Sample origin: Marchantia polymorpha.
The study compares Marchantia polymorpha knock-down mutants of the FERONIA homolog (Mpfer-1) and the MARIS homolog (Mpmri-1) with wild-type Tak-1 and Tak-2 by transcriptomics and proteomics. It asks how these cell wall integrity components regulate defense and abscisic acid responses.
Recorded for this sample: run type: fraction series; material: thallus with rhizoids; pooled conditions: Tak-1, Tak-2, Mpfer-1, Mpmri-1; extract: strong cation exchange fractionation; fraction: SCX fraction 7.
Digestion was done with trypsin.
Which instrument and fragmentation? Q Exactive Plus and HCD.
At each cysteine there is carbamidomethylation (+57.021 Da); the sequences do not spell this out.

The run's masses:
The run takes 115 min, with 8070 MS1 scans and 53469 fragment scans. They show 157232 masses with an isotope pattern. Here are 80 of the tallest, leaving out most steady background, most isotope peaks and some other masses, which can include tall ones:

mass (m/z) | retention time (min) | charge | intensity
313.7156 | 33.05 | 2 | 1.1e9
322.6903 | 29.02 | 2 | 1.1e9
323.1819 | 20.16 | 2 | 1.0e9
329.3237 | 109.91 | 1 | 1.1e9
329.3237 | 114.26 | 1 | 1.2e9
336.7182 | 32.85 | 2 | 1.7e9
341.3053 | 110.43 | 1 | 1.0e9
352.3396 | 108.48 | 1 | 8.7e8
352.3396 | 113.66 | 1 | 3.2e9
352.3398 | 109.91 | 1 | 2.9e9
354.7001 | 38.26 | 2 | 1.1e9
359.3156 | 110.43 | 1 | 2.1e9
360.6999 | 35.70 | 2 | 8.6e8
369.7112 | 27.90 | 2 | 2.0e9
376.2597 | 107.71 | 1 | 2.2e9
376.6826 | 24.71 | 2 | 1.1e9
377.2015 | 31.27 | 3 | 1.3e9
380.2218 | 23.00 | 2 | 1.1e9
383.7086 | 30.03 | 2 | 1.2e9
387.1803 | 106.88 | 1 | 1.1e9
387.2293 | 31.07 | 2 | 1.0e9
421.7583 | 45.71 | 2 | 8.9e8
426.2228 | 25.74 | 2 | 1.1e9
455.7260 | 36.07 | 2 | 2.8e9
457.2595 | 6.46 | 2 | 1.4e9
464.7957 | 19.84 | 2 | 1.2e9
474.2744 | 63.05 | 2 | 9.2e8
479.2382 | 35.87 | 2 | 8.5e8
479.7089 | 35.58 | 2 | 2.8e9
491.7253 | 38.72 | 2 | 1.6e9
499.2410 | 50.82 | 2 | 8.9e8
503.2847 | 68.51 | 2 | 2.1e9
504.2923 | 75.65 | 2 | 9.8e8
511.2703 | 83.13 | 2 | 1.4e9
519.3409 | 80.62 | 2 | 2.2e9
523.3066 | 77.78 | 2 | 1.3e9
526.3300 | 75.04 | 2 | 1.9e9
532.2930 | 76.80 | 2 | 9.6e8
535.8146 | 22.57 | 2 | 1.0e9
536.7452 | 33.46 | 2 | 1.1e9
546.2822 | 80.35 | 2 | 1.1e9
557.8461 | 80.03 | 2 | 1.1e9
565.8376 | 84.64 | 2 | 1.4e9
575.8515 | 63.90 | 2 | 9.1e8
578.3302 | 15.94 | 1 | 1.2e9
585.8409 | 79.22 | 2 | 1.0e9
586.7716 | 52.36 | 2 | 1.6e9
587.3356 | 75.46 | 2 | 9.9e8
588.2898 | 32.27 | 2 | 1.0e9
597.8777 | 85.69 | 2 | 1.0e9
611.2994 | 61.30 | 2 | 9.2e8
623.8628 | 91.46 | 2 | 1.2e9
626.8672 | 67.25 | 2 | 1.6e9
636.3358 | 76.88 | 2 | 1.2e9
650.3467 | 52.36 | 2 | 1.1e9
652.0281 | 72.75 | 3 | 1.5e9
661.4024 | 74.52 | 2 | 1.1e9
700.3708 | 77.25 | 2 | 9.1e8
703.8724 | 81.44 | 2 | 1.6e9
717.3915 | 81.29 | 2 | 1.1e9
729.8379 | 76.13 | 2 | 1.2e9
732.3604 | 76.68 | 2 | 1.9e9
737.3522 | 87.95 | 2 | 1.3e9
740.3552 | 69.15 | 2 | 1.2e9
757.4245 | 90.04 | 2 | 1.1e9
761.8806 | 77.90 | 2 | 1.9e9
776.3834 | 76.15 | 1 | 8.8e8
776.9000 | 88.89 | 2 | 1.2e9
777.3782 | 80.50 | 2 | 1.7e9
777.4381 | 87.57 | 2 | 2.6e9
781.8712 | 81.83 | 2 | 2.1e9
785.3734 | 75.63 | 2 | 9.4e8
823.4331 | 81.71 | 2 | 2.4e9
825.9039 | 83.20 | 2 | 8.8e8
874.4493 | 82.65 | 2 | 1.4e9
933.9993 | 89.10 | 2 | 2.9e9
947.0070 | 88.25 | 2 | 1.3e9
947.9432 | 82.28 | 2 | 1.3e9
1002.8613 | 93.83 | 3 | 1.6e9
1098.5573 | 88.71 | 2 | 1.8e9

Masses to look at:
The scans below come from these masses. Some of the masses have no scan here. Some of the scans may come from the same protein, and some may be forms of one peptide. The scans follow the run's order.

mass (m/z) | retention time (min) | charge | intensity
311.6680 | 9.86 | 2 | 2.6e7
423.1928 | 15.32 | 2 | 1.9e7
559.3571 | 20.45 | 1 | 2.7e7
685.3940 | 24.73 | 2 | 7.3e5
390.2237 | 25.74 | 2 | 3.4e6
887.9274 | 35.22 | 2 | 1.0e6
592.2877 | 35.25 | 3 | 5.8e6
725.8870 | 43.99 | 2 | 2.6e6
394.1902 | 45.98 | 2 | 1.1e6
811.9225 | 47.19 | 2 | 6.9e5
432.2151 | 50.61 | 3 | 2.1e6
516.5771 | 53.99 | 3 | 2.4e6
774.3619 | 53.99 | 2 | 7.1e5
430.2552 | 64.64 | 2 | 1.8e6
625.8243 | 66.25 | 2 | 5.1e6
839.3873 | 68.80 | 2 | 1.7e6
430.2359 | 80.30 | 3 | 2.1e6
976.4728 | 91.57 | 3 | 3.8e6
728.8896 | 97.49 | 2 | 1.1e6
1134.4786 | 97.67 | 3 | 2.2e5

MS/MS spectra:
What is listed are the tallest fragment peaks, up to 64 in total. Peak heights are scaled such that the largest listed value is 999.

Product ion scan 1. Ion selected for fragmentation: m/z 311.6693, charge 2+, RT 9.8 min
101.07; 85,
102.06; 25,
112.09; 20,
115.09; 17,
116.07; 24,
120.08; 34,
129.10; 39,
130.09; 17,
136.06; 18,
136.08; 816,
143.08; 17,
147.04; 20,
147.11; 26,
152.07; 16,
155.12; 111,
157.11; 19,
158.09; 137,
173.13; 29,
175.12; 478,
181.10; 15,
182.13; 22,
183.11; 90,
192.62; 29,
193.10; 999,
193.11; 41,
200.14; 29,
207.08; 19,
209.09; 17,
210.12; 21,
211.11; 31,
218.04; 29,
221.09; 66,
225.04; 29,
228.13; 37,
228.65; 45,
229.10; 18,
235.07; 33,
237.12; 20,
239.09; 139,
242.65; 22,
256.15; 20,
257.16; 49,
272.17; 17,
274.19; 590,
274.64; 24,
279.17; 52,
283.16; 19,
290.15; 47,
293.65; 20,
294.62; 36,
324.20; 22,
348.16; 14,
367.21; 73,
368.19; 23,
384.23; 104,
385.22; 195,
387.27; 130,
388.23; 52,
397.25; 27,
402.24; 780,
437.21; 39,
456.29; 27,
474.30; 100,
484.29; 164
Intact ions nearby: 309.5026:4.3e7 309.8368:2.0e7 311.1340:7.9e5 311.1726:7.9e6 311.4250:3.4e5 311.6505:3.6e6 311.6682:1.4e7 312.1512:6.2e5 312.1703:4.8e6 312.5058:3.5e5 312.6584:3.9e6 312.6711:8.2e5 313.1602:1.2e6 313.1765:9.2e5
Fragment assignments: -
Sequence: not identified

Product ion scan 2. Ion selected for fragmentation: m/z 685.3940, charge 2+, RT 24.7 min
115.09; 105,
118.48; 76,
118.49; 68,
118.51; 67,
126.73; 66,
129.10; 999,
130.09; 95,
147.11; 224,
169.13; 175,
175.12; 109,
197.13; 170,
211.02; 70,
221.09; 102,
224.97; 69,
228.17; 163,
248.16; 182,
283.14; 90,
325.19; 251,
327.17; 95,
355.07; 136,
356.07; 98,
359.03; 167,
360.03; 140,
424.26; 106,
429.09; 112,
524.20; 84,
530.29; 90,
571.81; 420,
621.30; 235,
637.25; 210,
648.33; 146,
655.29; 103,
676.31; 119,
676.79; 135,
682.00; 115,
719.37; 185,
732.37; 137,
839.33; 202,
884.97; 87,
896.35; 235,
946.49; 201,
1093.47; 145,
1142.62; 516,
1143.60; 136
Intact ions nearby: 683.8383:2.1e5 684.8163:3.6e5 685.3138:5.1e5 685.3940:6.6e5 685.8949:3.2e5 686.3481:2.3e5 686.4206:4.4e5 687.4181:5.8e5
Fragment assignments:
147.11  y1
648.33  y6
719.37  y7
946.49  y9
1142.62  y11
571.81  y11²⁺
228.17  b2
129.10  y1-H2O
130.09  y1-NH3
325.19  int PVQ
424.26  int VPVQ
Sequence: KVPVQVAASSQQK
P(correct): 90%
Protein: Beta-mannosidase (Mp_6g04460, A0AAF6BNG4)

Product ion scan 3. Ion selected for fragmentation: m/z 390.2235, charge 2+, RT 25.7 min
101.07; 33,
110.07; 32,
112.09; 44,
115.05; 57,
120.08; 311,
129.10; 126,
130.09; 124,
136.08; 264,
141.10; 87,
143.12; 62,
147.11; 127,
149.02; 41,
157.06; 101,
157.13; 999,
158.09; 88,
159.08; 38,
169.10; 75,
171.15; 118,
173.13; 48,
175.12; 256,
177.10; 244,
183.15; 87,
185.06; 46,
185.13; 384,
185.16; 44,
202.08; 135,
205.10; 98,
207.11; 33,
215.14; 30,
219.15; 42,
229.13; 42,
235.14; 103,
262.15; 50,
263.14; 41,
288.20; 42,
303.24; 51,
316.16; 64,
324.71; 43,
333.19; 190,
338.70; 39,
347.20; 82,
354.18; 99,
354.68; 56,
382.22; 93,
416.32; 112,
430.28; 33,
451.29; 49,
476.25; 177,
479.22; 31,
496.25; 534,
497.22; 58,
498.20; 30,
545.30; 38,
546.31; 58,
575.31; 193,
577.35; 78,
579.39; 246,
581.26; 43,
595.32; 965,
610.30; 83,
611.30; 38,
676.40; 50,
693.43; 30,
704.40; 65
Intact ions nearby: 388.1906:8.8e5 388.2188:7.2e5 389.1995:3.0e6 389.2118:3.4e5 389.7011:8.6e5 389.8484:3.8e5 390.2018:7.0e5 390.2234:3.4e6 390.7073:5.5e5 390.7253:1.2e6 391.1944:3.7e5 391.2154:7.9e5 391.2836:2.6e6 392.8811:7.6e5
Fragment assignments:
175.12  y1
333.19  y3
496.25  y4
595.32  y5
185.13  b2
158.09  y1-NH3
229.13  y2-NH3
316.16  y3-NH3
479.22  y4-NH3
157.13  a2
159.08  int SA
235.14  int VY-CO
263.14  int VY
112.09  imm. R-NH3
136.08  imm. Y
Sequence: AIVYSAR
P(correct): 98%
Protein: Vacuolar protein sorting-associated protein 62 (AXG93_1104s1160, A0A176WL82)

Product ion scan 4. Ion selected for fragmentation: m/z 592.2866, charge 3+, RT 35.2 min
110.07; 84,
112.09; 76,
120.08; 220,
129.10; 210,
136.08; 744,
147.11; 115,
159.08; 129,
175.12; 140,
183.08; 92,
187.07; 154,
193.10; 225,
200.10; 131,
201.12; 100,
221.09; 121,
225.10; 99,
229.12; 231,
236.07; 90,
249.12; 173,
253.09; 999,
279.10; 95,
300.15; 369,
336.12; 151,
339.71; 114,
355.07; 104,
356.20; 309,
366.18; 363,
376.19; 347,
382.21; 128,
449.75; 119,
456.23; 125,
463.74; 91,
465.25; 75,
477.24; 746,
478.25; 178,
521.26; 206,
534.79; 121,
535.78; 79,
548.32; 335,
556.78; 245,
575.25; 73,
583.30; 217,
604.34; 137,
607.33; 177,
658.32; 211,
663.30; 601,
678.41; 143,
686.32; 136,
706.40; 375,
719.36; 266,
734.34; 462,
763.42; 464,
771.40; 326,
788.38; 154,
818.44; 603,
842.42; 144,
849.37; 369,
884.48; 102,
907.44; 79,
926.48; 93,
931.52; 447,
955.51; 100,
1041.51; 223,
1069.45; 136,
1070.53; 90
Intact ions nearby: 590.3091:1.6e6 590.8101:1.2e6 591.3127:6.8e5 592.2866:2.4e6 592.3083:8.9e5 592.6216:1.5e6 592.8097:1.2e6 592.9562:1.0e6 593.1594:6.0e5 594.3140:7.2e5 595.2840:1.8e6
Fragment assignments:
175.12  y1
376.19  y4
477.24  y5
663.30  y7
734.34  y8
849.37  y9
1069.45  y11
788.38  y16²⁺
200.10  b2
356.20  b3
607.33  b6
706.40  b7
763.42  b8
382.21  b8²⁺
926.48  b9
463.74  b9²⁺
1041.51  b10
521.26  b10²⁺
556.78  b11²⁺
183.08  b2-NH3
583.30  b12-H2O²⁺
678.41  a7
159.08  int TG
187.07  int DA
193.10  int GY-CO
221.09  int GY
279.10  int YD
336.12  int GYD
112.09  imm. R-NH3
136.08  imm. Y
Sequence: AQRPPGVGYDAADTGSGR
P(correct): 99%
Protein: RanBP2-type domain-containing protein (AXG93_115s1750, A0A176W657)
Probable co-eluting peptide: DHIVDTAVSAR [z=2] - b2 253.09, b3 366.18, b4 465.25, y6 604.34, y7 719.36, y8 818.44, y9 931.52

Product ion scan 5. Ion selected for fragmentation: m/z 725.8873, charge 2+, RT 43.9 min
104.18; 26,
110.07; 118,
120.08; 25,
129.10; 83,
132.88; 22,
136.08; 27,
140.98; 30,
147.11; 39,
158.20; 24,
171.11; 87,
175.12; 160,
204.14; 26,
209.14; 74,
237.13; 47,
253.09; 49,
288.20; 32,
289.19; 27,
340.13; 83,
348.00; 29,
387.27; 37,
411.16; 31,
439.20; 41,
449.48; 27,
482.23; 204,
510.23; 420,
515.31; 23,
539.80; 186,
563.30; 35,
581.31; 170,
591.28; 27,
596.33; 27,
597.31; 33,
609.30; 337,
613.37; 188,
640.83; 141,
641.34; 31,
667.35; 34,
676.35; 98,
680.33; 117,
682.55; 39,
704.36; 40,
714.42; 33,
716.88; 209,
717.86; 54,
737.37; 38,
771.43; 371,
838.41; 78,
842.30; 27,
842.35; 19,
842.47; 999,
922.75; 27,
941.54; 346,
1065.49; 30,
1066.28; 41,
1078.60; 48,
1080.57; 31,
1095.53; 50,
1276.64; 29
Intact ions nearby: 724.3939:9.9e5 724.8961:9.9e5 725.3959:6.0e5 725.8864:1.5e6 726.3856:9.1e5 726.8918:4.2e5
Fragment assignments:
175.12  y1
288.20  y2
387.27  y3
613.37  y5
714.42  y6
771.43  y7
842.47  y8
941.54  y9
1078.60  y10
539.80  y10²⁺
597.31  y11²⁺
640.83  y12²⁺
676.35  y13²⁺
171.11  b2
510.23  b5
609.30  b6
680.33  b7
838.41  b9
1276.64  b13
596.33  y5-NH3
667.35  y13-H2O²⁺
591.28  b6-H2O
482.23  a5
581.31  a6
716.88  precursor-H2O²⁺
209.14  int HV-CO
237.13  int HV
253.09  int DH
340.13  int SDH
411.16  int ASDH
439.20  int SDHV
110.07  imm. H
Sequence: VASDHVAGTPEVLR
P(correct): 99%
Protein: RanBP2-type domain-containing protein (AXG93_115s1750, A0A176W657)

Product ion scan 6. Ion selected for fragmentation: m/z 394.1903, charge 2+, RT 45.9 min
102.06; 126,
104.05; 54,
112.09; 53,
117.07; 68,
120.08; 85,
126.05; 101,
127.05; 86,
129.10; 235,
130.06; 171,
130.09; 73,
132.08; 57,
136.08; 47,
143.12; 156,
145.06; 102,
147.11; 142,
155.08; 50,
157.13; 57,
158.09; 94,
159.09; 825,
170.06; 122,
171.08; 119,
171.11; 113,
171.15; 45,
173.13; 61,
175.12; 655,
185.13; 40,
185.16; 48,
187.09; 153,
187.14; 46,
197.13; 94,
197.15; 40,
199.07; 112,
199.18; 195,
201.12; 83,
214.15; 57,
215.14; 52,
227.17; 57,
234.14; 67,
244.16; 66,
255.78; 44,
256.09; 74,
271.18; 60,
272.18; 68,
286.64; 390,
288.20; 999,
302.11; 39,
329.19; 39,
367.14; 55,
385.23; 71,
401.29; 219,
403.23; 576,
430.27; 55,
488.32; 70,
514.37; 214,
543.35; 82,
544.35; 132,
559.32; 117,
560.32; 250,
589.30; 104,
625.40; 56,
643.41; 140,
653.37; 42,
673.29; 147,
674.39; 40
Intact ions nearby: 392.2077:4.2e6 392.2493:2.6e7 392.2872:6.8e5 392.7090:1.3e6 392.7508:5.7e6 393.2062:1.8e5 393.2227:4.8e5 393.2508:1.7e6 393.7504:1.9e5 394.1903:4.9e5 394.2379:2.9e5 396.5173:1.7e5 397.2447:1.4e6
Fragment assignments: -
Sequence: unknown

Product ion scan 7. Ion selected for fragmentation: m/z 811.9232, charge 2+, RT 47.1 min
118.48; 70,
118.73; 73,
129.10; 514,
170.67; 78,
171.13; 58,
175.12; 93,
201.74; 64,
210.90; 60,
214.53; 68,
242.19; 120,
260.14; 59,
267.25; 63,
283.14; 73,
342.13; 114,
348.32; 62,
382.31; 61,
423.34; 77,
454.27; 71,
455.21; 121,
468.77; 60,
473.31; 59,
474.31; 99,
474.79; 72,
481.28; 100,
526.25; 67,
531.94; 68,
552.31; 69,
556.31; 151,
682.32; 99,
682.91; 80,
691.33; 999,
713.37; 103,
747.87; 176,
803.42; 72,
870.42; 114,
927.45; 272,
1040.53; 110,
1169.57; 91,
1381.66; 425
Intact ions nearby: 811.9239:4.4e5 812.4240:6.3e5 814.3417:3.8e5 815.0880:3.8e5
Fragment assignments:
556.31  y6
870.42  y9
927.45  y10
1040.53  y11
1169.57  y12
1381.66  y14
691.33  y14²⁺
747.87  y15²⁺
242.19  b2
454.27  b4
129.10  y1-H2O
481.28  y5-H2O
682.32  y14-H2O²⁺
803.42  precursor-NH3²⁺
342.13  int PDE
455.21  int LPDE
Sequence: KLPDELGGQEGPTGPK
P(correct): 90%
Protein: Vacuolar protein sorting-associated protein 62 (AXG93_1104s1160, A0A176WL82)

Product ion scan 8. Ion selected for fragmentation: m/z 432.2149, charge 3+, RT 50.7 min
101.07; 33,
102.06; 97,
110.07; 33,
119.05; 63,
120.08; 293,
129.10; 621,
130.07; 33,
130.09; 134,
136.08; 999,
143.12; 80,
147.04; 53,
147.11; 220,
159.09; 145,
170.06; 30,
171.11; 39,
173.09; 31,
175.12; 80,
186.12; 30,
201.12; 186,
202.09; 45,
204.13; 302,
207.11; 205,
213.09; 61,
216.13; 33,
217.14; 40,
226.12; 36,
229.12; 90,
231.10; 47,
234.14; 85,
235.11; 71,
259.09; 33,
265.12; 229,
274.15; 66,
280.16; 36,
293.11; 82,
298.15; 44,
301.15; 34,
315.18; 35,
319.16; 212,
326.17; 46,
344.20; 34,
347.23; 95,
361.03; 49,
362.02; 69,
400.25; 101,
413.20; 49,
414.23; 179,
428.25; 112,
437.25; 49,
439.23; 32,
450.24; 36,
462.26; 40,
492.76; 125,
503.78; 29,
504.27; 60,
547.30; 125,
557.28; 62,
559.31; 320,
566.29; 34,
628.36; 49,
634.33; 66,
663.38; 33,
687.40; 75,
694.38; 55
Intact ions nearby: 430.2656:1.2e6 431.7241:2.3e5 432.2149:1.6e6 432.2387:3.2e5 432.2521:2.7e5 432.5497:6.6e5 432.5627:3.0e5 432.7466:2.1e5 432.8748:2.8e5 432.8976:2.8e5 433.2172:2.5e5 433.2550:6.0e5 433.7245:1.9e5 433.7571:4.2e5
Fragment assignments:
147.11  y1
234.14  y2
347.23  y3
462.26  y4
559.31  y5
280.16  y5²⁺
687.40  y6
344.20  y6²⁺
437.25  y7²⁺
566.29  y9²⁺
293.11  b2
129.10  y1-H2O
130.09  y1-NH3
216.13  y2-H2O
492.76  y8-H2O²⁺
557.28  y9-H2O²⁺
265.12  a2
201.12  int LS
213.09  int PD
229.12  int DL
231.10  int EE-CO
259.09  int EE
315.18  int WK
326.17  int PDL
413.20  int PDLS
102.06  imm. E
136.08  imm. Y
159.09  imm. W
Sequence: YEEWKPDLSK
P(correct): 99%
Protein: RanBP2-type domain-containing protein (AXG93_115s1750, A0A176W657)

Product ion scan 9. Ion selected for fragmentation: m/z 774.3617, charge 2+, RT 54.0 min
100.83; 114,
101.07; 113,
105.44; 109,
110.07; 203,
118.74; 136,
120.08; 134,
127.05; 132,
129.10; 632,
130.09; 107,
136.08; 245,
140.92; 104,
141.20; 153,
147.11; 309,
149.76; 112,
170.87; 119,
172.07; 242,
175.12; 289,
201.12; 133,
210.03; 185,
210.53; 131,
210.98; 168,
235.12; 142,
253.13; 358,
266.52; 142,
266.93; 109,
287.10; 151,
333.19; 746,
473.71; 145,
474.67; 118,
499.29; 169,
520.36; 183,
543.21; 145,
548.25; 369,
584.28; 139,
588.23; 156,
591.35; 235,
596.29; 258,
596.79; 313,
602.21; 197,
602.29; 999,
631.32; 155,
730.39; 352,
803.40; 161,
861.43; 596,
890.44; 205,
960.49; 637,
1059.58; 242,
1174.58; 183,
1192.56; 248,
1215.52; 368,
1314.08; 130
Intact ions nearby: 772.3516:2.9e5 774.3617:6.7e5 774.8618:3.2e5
Fragment assignments:
147.11  y1
333.19  y2
602.29  y5
730.39  y6
861.43  y7
960.49  y8
1059.58  y9
1174.58  y10
631.32  y11²⁺
172.07  b2
287.10  b3
588.23  b6
473.71  b9²⁺
1215.52  b12
129.10  y1-H2O
130.09  y1-NH3
584.28  y5-H2O
Sequence: GNDSDVVMKPGDWK
P(correct): 99%
Protein: RanBP2-type domain-containing protein (AXG93_115s1750, A0A176W657)

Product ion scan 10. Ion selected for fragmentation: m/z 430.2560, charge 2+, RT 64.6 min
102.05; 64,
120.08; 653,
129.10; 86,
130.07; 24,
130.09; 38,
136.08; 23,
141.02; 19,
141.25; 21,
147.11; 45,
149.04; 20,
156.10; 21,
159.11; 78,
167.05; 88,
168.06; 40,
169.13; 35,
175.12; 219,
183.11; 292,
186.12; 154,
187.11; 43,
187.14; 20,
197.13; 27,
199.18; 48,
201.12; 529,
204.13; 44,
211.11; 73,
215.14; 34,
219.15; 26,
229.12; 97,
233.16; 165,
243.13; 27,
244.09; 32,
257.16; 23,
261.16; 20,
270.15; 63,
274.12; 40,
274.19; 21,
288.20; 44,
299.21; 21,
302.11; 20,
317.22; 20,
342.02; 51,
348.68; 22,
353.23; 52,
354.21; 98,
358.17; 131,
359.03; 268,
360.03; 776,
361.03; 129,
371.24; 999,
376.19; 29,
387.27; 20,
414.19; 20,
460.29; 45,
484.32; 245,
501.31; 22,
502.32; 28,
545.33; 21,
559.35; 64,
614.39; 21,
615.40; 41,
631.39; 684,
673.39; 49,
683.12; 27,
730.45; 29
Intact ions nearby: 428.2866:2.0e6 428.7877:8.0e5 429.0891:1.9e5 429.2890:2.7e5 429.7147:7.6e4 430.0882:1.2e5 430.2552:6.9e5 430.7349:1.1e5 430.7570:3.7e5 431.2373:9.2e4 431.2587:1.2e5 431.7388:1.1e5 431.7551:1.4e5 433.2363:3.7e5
Fragment assignments:
175.12  y1
274.19  y2
371.24  y3
484.32  y4
631.39  y5
730.45  y6
229.12  b2
376.19  b3
257.16  y2-NH3
353.23  y3-H2O
354.21  y3-NH3
211.11  b2-H2O
358.17  b3-H2O
102.05  a1
201.12  a2
169.13  int PV-CO
197.13  int PV
233.16  int FL-CO
261.16  int FL
120.08  imm. F
Sequence: EVFLPVR
P(correct): 99%
Protein: Vacuolar protein sorting-associated protein 62 (AXG93_1104s1160, A0A176WL82)

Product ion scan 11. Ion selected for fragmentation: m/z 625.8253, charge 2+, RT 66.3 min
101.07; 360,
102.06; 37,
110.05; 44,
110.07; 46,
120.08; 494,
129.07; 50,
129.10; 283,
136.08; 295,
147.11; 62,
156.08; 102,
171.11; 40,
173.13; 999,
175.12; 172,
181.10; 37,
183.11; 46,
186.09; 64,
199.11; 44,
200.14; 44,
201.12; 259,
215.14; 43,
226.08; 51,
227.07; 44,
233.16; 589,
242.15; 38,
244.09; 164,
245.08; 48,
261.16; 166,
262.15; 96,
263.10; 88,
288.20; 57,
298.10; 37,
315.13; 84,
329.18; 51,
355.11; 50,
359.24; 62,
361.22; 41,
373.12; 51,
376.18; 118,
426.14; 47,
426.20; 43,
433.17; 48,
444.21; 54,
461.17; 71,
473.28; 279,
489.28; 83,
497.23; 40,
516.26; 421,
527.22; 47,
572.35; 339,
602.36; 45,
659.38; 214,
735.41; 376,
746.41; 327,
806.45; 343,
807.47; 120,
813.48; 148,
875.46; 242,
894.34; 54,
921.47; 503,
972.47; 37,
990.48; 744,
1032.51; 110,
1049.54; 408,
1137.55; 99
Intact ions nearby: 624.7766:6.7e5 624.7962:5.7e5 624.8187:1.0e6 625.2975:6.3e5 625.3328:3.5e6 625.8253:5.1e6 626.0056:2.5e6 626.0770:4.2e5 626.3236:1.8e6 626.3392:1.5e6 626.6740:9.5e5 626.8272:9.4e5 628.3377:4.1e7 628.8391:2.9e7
Fragment assignments:
175.12  y1
262.15  y2
361.22  y3
489.28  y4
602.36  y5
659.38  y6
746.41  y7
875.46  y8
990.48  y9
1137.55  y10
261.16  b2
376.18  b3
972.47  b9-NH3
233.16  a2
101.07  imm. Q
102.06  imm. E
120.08  imm. F
Sequence: LFDESGLQVSR
P(correct): 99%
Protein: Beta-mannosidase (Mp_6g04460, A0AAF6BNG4)

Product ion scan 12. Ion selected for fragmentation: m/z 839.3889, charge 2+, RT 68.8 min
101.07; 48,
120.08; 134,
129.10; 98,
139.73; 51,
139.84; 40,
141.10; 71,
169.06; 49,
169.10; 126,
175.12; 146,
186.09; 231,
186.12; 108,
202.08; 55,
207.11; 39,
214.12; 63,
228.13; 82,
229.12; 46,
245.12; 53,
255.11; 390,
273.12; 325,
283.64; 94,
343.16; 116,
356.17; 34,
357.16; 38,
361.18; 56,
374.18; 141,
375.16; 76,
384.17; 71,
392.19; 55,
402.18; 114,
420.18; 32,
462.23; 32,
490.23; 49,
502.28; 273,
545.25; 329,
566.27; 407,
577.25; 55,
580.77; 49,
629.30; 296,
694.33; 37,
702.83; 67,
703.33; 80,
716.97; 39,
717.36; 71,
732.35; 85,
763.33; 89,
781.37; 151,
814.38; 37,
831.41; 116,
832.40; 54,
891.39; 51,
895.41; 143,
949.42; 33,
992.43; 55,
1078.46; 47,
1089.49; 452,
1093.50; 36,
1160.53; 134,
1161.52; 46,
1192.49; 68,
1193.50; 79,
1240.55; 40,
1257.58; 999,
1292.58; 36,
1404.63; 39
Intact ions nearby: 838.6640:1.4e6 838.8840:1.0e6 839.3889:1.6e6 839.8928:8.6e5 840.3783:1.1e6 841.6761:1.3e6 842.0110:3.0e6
Fragment assignments: -
Sequence: no confident match

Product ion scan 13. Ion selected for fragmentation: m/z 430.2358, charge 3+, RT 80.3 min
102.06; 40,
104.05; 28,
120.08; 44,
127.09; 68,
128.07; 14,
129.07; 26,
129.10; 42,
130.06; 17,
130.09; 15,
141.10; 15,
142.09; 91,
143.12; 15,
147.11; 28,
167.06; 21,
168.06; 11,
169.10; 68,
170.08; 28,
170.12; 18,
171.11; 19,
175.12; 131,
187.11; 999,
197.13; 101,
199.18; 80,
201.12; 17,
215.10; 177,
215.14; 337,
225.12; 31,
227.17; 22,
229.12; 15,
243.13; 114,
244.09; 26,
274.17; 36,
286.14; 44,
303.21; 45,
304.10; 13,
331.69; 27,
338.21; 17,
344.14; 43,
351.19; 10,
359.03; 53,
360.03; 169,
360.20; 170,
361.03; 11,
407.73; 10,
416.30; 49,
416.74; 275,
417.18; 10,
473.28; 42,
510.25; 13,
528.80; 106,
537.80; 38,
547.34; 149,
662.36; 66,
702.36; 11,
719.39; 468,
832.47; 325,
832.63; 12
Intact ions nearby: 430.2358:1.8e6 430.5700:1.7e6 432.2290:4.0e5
Fragment assignments: -
Sequence: not identified

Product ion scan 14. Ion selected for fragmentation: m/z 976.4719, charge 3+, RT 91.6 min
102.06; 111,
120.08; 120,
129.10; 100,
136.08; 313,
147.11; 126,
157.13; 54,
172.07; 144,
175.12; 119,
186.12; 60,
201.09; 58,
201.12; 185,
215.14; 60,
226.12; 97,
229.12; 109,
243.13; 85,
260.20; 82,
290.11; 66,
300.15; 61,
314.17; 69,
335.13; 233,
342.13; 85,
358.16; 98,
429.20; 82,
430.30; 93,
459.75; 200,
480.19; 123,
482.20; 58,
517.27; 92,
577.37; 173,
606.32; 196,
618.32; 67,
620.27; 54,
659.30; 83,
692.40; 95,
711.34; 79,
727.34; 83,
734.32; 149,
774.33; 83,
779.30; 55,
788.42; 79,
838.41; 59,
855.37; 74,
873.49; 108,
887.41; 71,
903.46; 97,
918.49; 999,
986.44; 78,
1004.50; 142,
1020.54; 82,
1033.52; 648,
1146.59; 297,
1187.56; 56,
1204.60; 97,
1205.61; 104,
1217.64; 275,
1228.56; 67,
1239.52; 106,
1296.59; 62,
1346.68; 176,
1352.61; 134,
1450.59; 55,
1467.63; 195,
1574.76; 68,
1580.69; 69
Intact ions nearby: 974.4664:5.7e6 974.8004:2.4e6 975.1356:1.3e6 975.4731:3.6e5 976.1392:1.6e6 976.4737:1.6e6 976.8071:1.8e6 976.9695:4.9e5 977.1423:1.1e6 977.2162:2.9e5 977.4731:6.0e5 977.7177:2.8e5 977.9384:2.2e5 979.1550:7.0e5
Fragment assignments:
147.11  y1
260.20  y2
430.30  y4
577.37  y5
692.40  y6
918.49  y8
459.75  y8²⁺
1033.52  y9
517.27  y9²⁺
1146.59  y10
1217.64  y11
1346.68  y12
172.07  b2
335.13  b3
482.20  b4
1239.52  b11
620.27  b11²⁺
1352.61  b12
1467.63  b13
734.32  b13²⁺
855.37  b15²⁺
129.10  y1-H2O
779.30  b7-NH3
1450.59  b13-NH3
186.12  int GK
201.09  int EA
201.12  int ID-CO
215.14  int EI-CO
229.12  int ID
243.13  int EI
300.15  int AID
314.17  int IEA
342.13  int DPE
358.16  int EID
429.20  int DIEA
659.30  int PEDFGL
102.06  imm. E
120.08  imm. F
136.08  imm. Y
Sequence: GNYFANEEGKEIDIEAIDPEDFGLIK at M+1
P(correct): 99%
Protein: RanBP2-type domain-containing protein (AXG93_115s1750, A0A176W657)

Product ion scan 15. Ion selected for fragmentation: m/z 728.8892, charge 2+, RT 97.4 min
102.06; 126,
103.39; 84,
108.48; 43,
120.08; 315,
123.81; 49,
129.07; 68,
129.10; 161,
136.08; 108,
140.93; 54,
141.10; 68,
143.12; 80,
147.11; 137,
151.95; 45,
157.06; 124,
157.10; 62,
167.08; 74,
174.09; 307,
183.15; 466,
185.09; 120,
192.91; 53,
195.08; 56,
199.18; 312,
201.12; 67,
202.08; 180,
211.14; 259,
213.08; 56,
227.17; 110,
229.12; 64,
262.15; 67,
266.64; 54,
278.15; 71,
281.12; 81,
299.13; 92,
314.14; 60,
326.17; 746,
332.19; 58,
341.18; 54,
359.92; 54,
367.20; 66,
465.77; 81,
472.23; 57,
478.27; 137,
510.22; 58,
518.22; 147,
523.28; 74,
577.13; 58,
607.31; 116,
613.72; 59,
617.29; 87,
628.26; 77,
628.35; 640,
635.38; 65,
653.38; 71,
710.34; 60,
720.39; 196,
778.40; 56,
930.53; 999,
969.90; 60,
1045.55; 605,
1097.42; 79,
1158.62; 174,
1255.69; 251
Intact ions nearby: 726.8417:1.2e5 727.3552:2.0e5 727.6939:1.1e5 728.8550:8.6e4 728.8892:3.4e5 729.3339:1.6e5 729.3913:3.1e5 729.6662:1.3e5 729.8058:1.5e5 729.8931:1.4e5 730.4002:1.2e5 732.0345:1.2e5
Fragment assignments:
147.11  y1
278.15  y2
478.27  y4
607.31  y5
720.39  y6
930.53  y8
465.77  y8²⁺
1045.55  y9
523.28  y9²⁺
1255.69  y11
628.35  y11²⁺
202.08  b2
299.13  b3
129.10  y1-H2O
281.12  b3-H2O
510.22  b5-NH3
174.09  a2
157.10  int SP-CO
167.08  int SP-H2O
183.15  int PL-CO
185.09  int SP
199.18  int IL-CO
201.12  int SL
211.14  int PL
213.08  int DP
227.17  int IL
229.12  int LD
326.17  int PLD
102.06  imm. E
Sequence: NSPLDPILESLMK
P(correct): 99%
Protein: Remorin C-terminal domain-containing protein (AXG93_4332s1040, A0A176W2E2)

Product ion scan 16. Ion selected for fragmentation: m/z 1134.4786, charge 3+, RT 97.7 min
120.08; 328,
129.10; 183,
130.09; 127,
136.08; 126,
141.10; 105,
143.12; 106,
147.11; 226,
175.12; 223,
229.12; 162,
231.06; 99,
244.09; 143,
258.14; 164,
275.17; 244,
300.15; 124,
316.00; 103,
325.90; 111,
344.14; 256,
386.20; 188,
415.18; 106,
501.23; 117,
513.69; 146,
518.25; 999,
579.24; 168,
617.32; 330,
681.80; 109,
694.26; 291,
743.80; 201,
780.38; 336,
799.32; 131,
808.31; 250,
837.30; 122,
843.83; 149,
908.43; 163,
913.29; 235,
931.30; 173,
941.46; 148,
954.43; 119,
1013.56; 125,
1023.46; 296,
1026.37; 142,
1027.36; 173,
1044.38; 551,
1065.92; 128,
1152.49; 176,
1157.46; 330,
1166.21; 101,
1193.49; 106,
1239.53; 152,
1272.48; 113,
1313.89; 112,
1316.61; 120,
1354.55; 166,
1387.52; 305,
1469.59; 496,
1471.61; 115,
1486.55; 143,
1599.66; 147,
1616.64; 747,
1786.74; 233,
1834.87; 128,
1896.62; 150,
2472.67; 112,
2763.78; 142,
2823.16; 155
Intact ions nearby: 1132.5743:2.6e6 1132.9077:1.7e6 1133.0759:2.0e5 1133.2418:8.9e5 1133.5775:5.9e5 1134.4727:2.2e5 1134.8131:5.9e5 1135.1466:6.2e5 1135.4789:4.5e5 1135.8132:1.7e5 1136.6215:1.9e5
Fragment assignments:
147.11  y1
275.17  y2
518.25  y4
617.32  y5
780.38  y6
908.43  y7
1023.46  y8
1152.49  y9
1239.53  y10
1354.55  y11
1469.59  y12
1616.64  y13
1786.74  y15
931.30  b8
1044.38  b9
1157.46  b10
579.24  b10²⁺
1272.48  b11
1387.52  b12
694.26  b12²⁺
1486.55  b13
743.80  b13²⁺
808.31  b14²⁺
843.83  b15²⁺
129.10  y1-H2O
130.09  y1-NH3
258.14  y2-NH3
386.20  y3-H2O
501.23  y4-NH3
300.15  y5-H2O²⁺
1599.66  y13-NH3
913.29  b8-H2O
1026.37  b9-H2O
513.69  b9-H2O²⁺
799.32  b14-H2O²⁺
229.12  int LD
231.06  int DD
244.09  int DQ
344.14  int LDD
120.08  imm. F
136.08  imm. Y
Sequence: MHDEDDSTLLDDVEAVFDDSEDQYVNEQK
P(correct): 99%
Protein: non-specific serine/threonine protein kinase (AXG93_267s1010, A0A176VKX4)

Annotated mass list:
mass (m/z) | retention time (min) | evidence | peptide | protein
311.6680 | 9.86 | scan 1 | unlabelled | -
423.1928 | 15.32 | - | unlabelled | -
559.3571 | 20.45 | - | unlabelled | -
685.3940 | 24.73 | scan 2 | KVPVQVAASSQQK | Beta-mannosidase (A0AAF6BNG4)
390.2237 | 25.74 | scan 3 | AIVYSAR | Vacuolar protein sorting-associated protein 62 (A0A176WL82)
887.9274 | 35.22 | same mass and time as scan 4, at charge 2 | AQRPPGVGYDAADTGSGR | RanBP2-type domain-containing protein (A0A176W657)
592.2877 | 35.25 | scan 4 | AQRPPGVGYDAADTGSGR | RanBP2-type domain-containing protein (A0A176W657)
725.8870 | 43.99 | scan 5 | VASDHVAGTPEVLR | RanBP2-type domain-containing protein (A0A176W657)
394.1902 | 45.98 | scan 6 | unlabelled | -
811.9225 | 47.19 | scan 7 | KLPDELGGQEGPTGPK | Vacuolar protein sorting-associated protein 62 (A0A176WL82)
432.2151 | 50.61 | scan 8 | YEEWKPDLSK | RanBP2-type domain-containing protein (A0A176W657)
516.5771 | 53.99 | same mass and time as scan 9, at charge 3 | GNDSDVVMKPGDWK | RanBP2-type domain-containing protein (A0A176W657)
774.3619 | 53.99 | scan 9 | GNDSDVVMKPGDWK | RanBP2-type domain-containing protein (A0A176W657)
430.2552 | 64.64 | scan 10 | EVFLPVR | Vacuolar protein sorting-associated protein 62 (A0A176WL82)
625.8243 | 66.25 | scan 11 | LFDESGLQVSR | Beta-mannosidase (A0AAF6BNG4)
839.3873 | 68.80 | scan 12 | unlabelled | -
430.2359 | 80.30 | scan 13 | unlabelled | -
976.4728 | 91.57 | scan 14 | GNYFANEEGKEIDIEAIDPEDFGLIK at M+1 | RanBP2-type domain-containing protein (A0A176W657)
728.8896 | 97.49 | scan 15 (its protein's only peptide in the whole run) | NSPLDPILESLMK | Remorin C-terminal domain-containing protein (A0A176W2E2) (rests on one peptide)
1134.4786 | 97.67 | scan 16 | MHDEDDSTLLDDVEAVFDDSEDQYVNEQK | non-specific serine/threonine protein kinase (A0A176VKX4)

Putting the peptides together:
- Scans 2 and 11: 2 peptides of Beta-mannosidase (Mp_6g04460, A0AAF6BNG4). These scans cover residues 780-790 and 813-825 of its 934 residues.
- Scans 3, 7 and 10: 3 peptides of Vacuolar protein sorting-associated protein 62 (AXG93_1104s1160, A0A176WL82). These scans cover residues 345-351, 546-552 and 667-682 of its 694 residues.
- Scans 4, 5, 8, 9 and 14: 5 peptides of RanBP2-type domain-containing protein (AXG93_115s1750, A0A176W657). These scans cover residues 293-318, 390-403, 476-489, 542-559 and 679-688 of its 851 residues.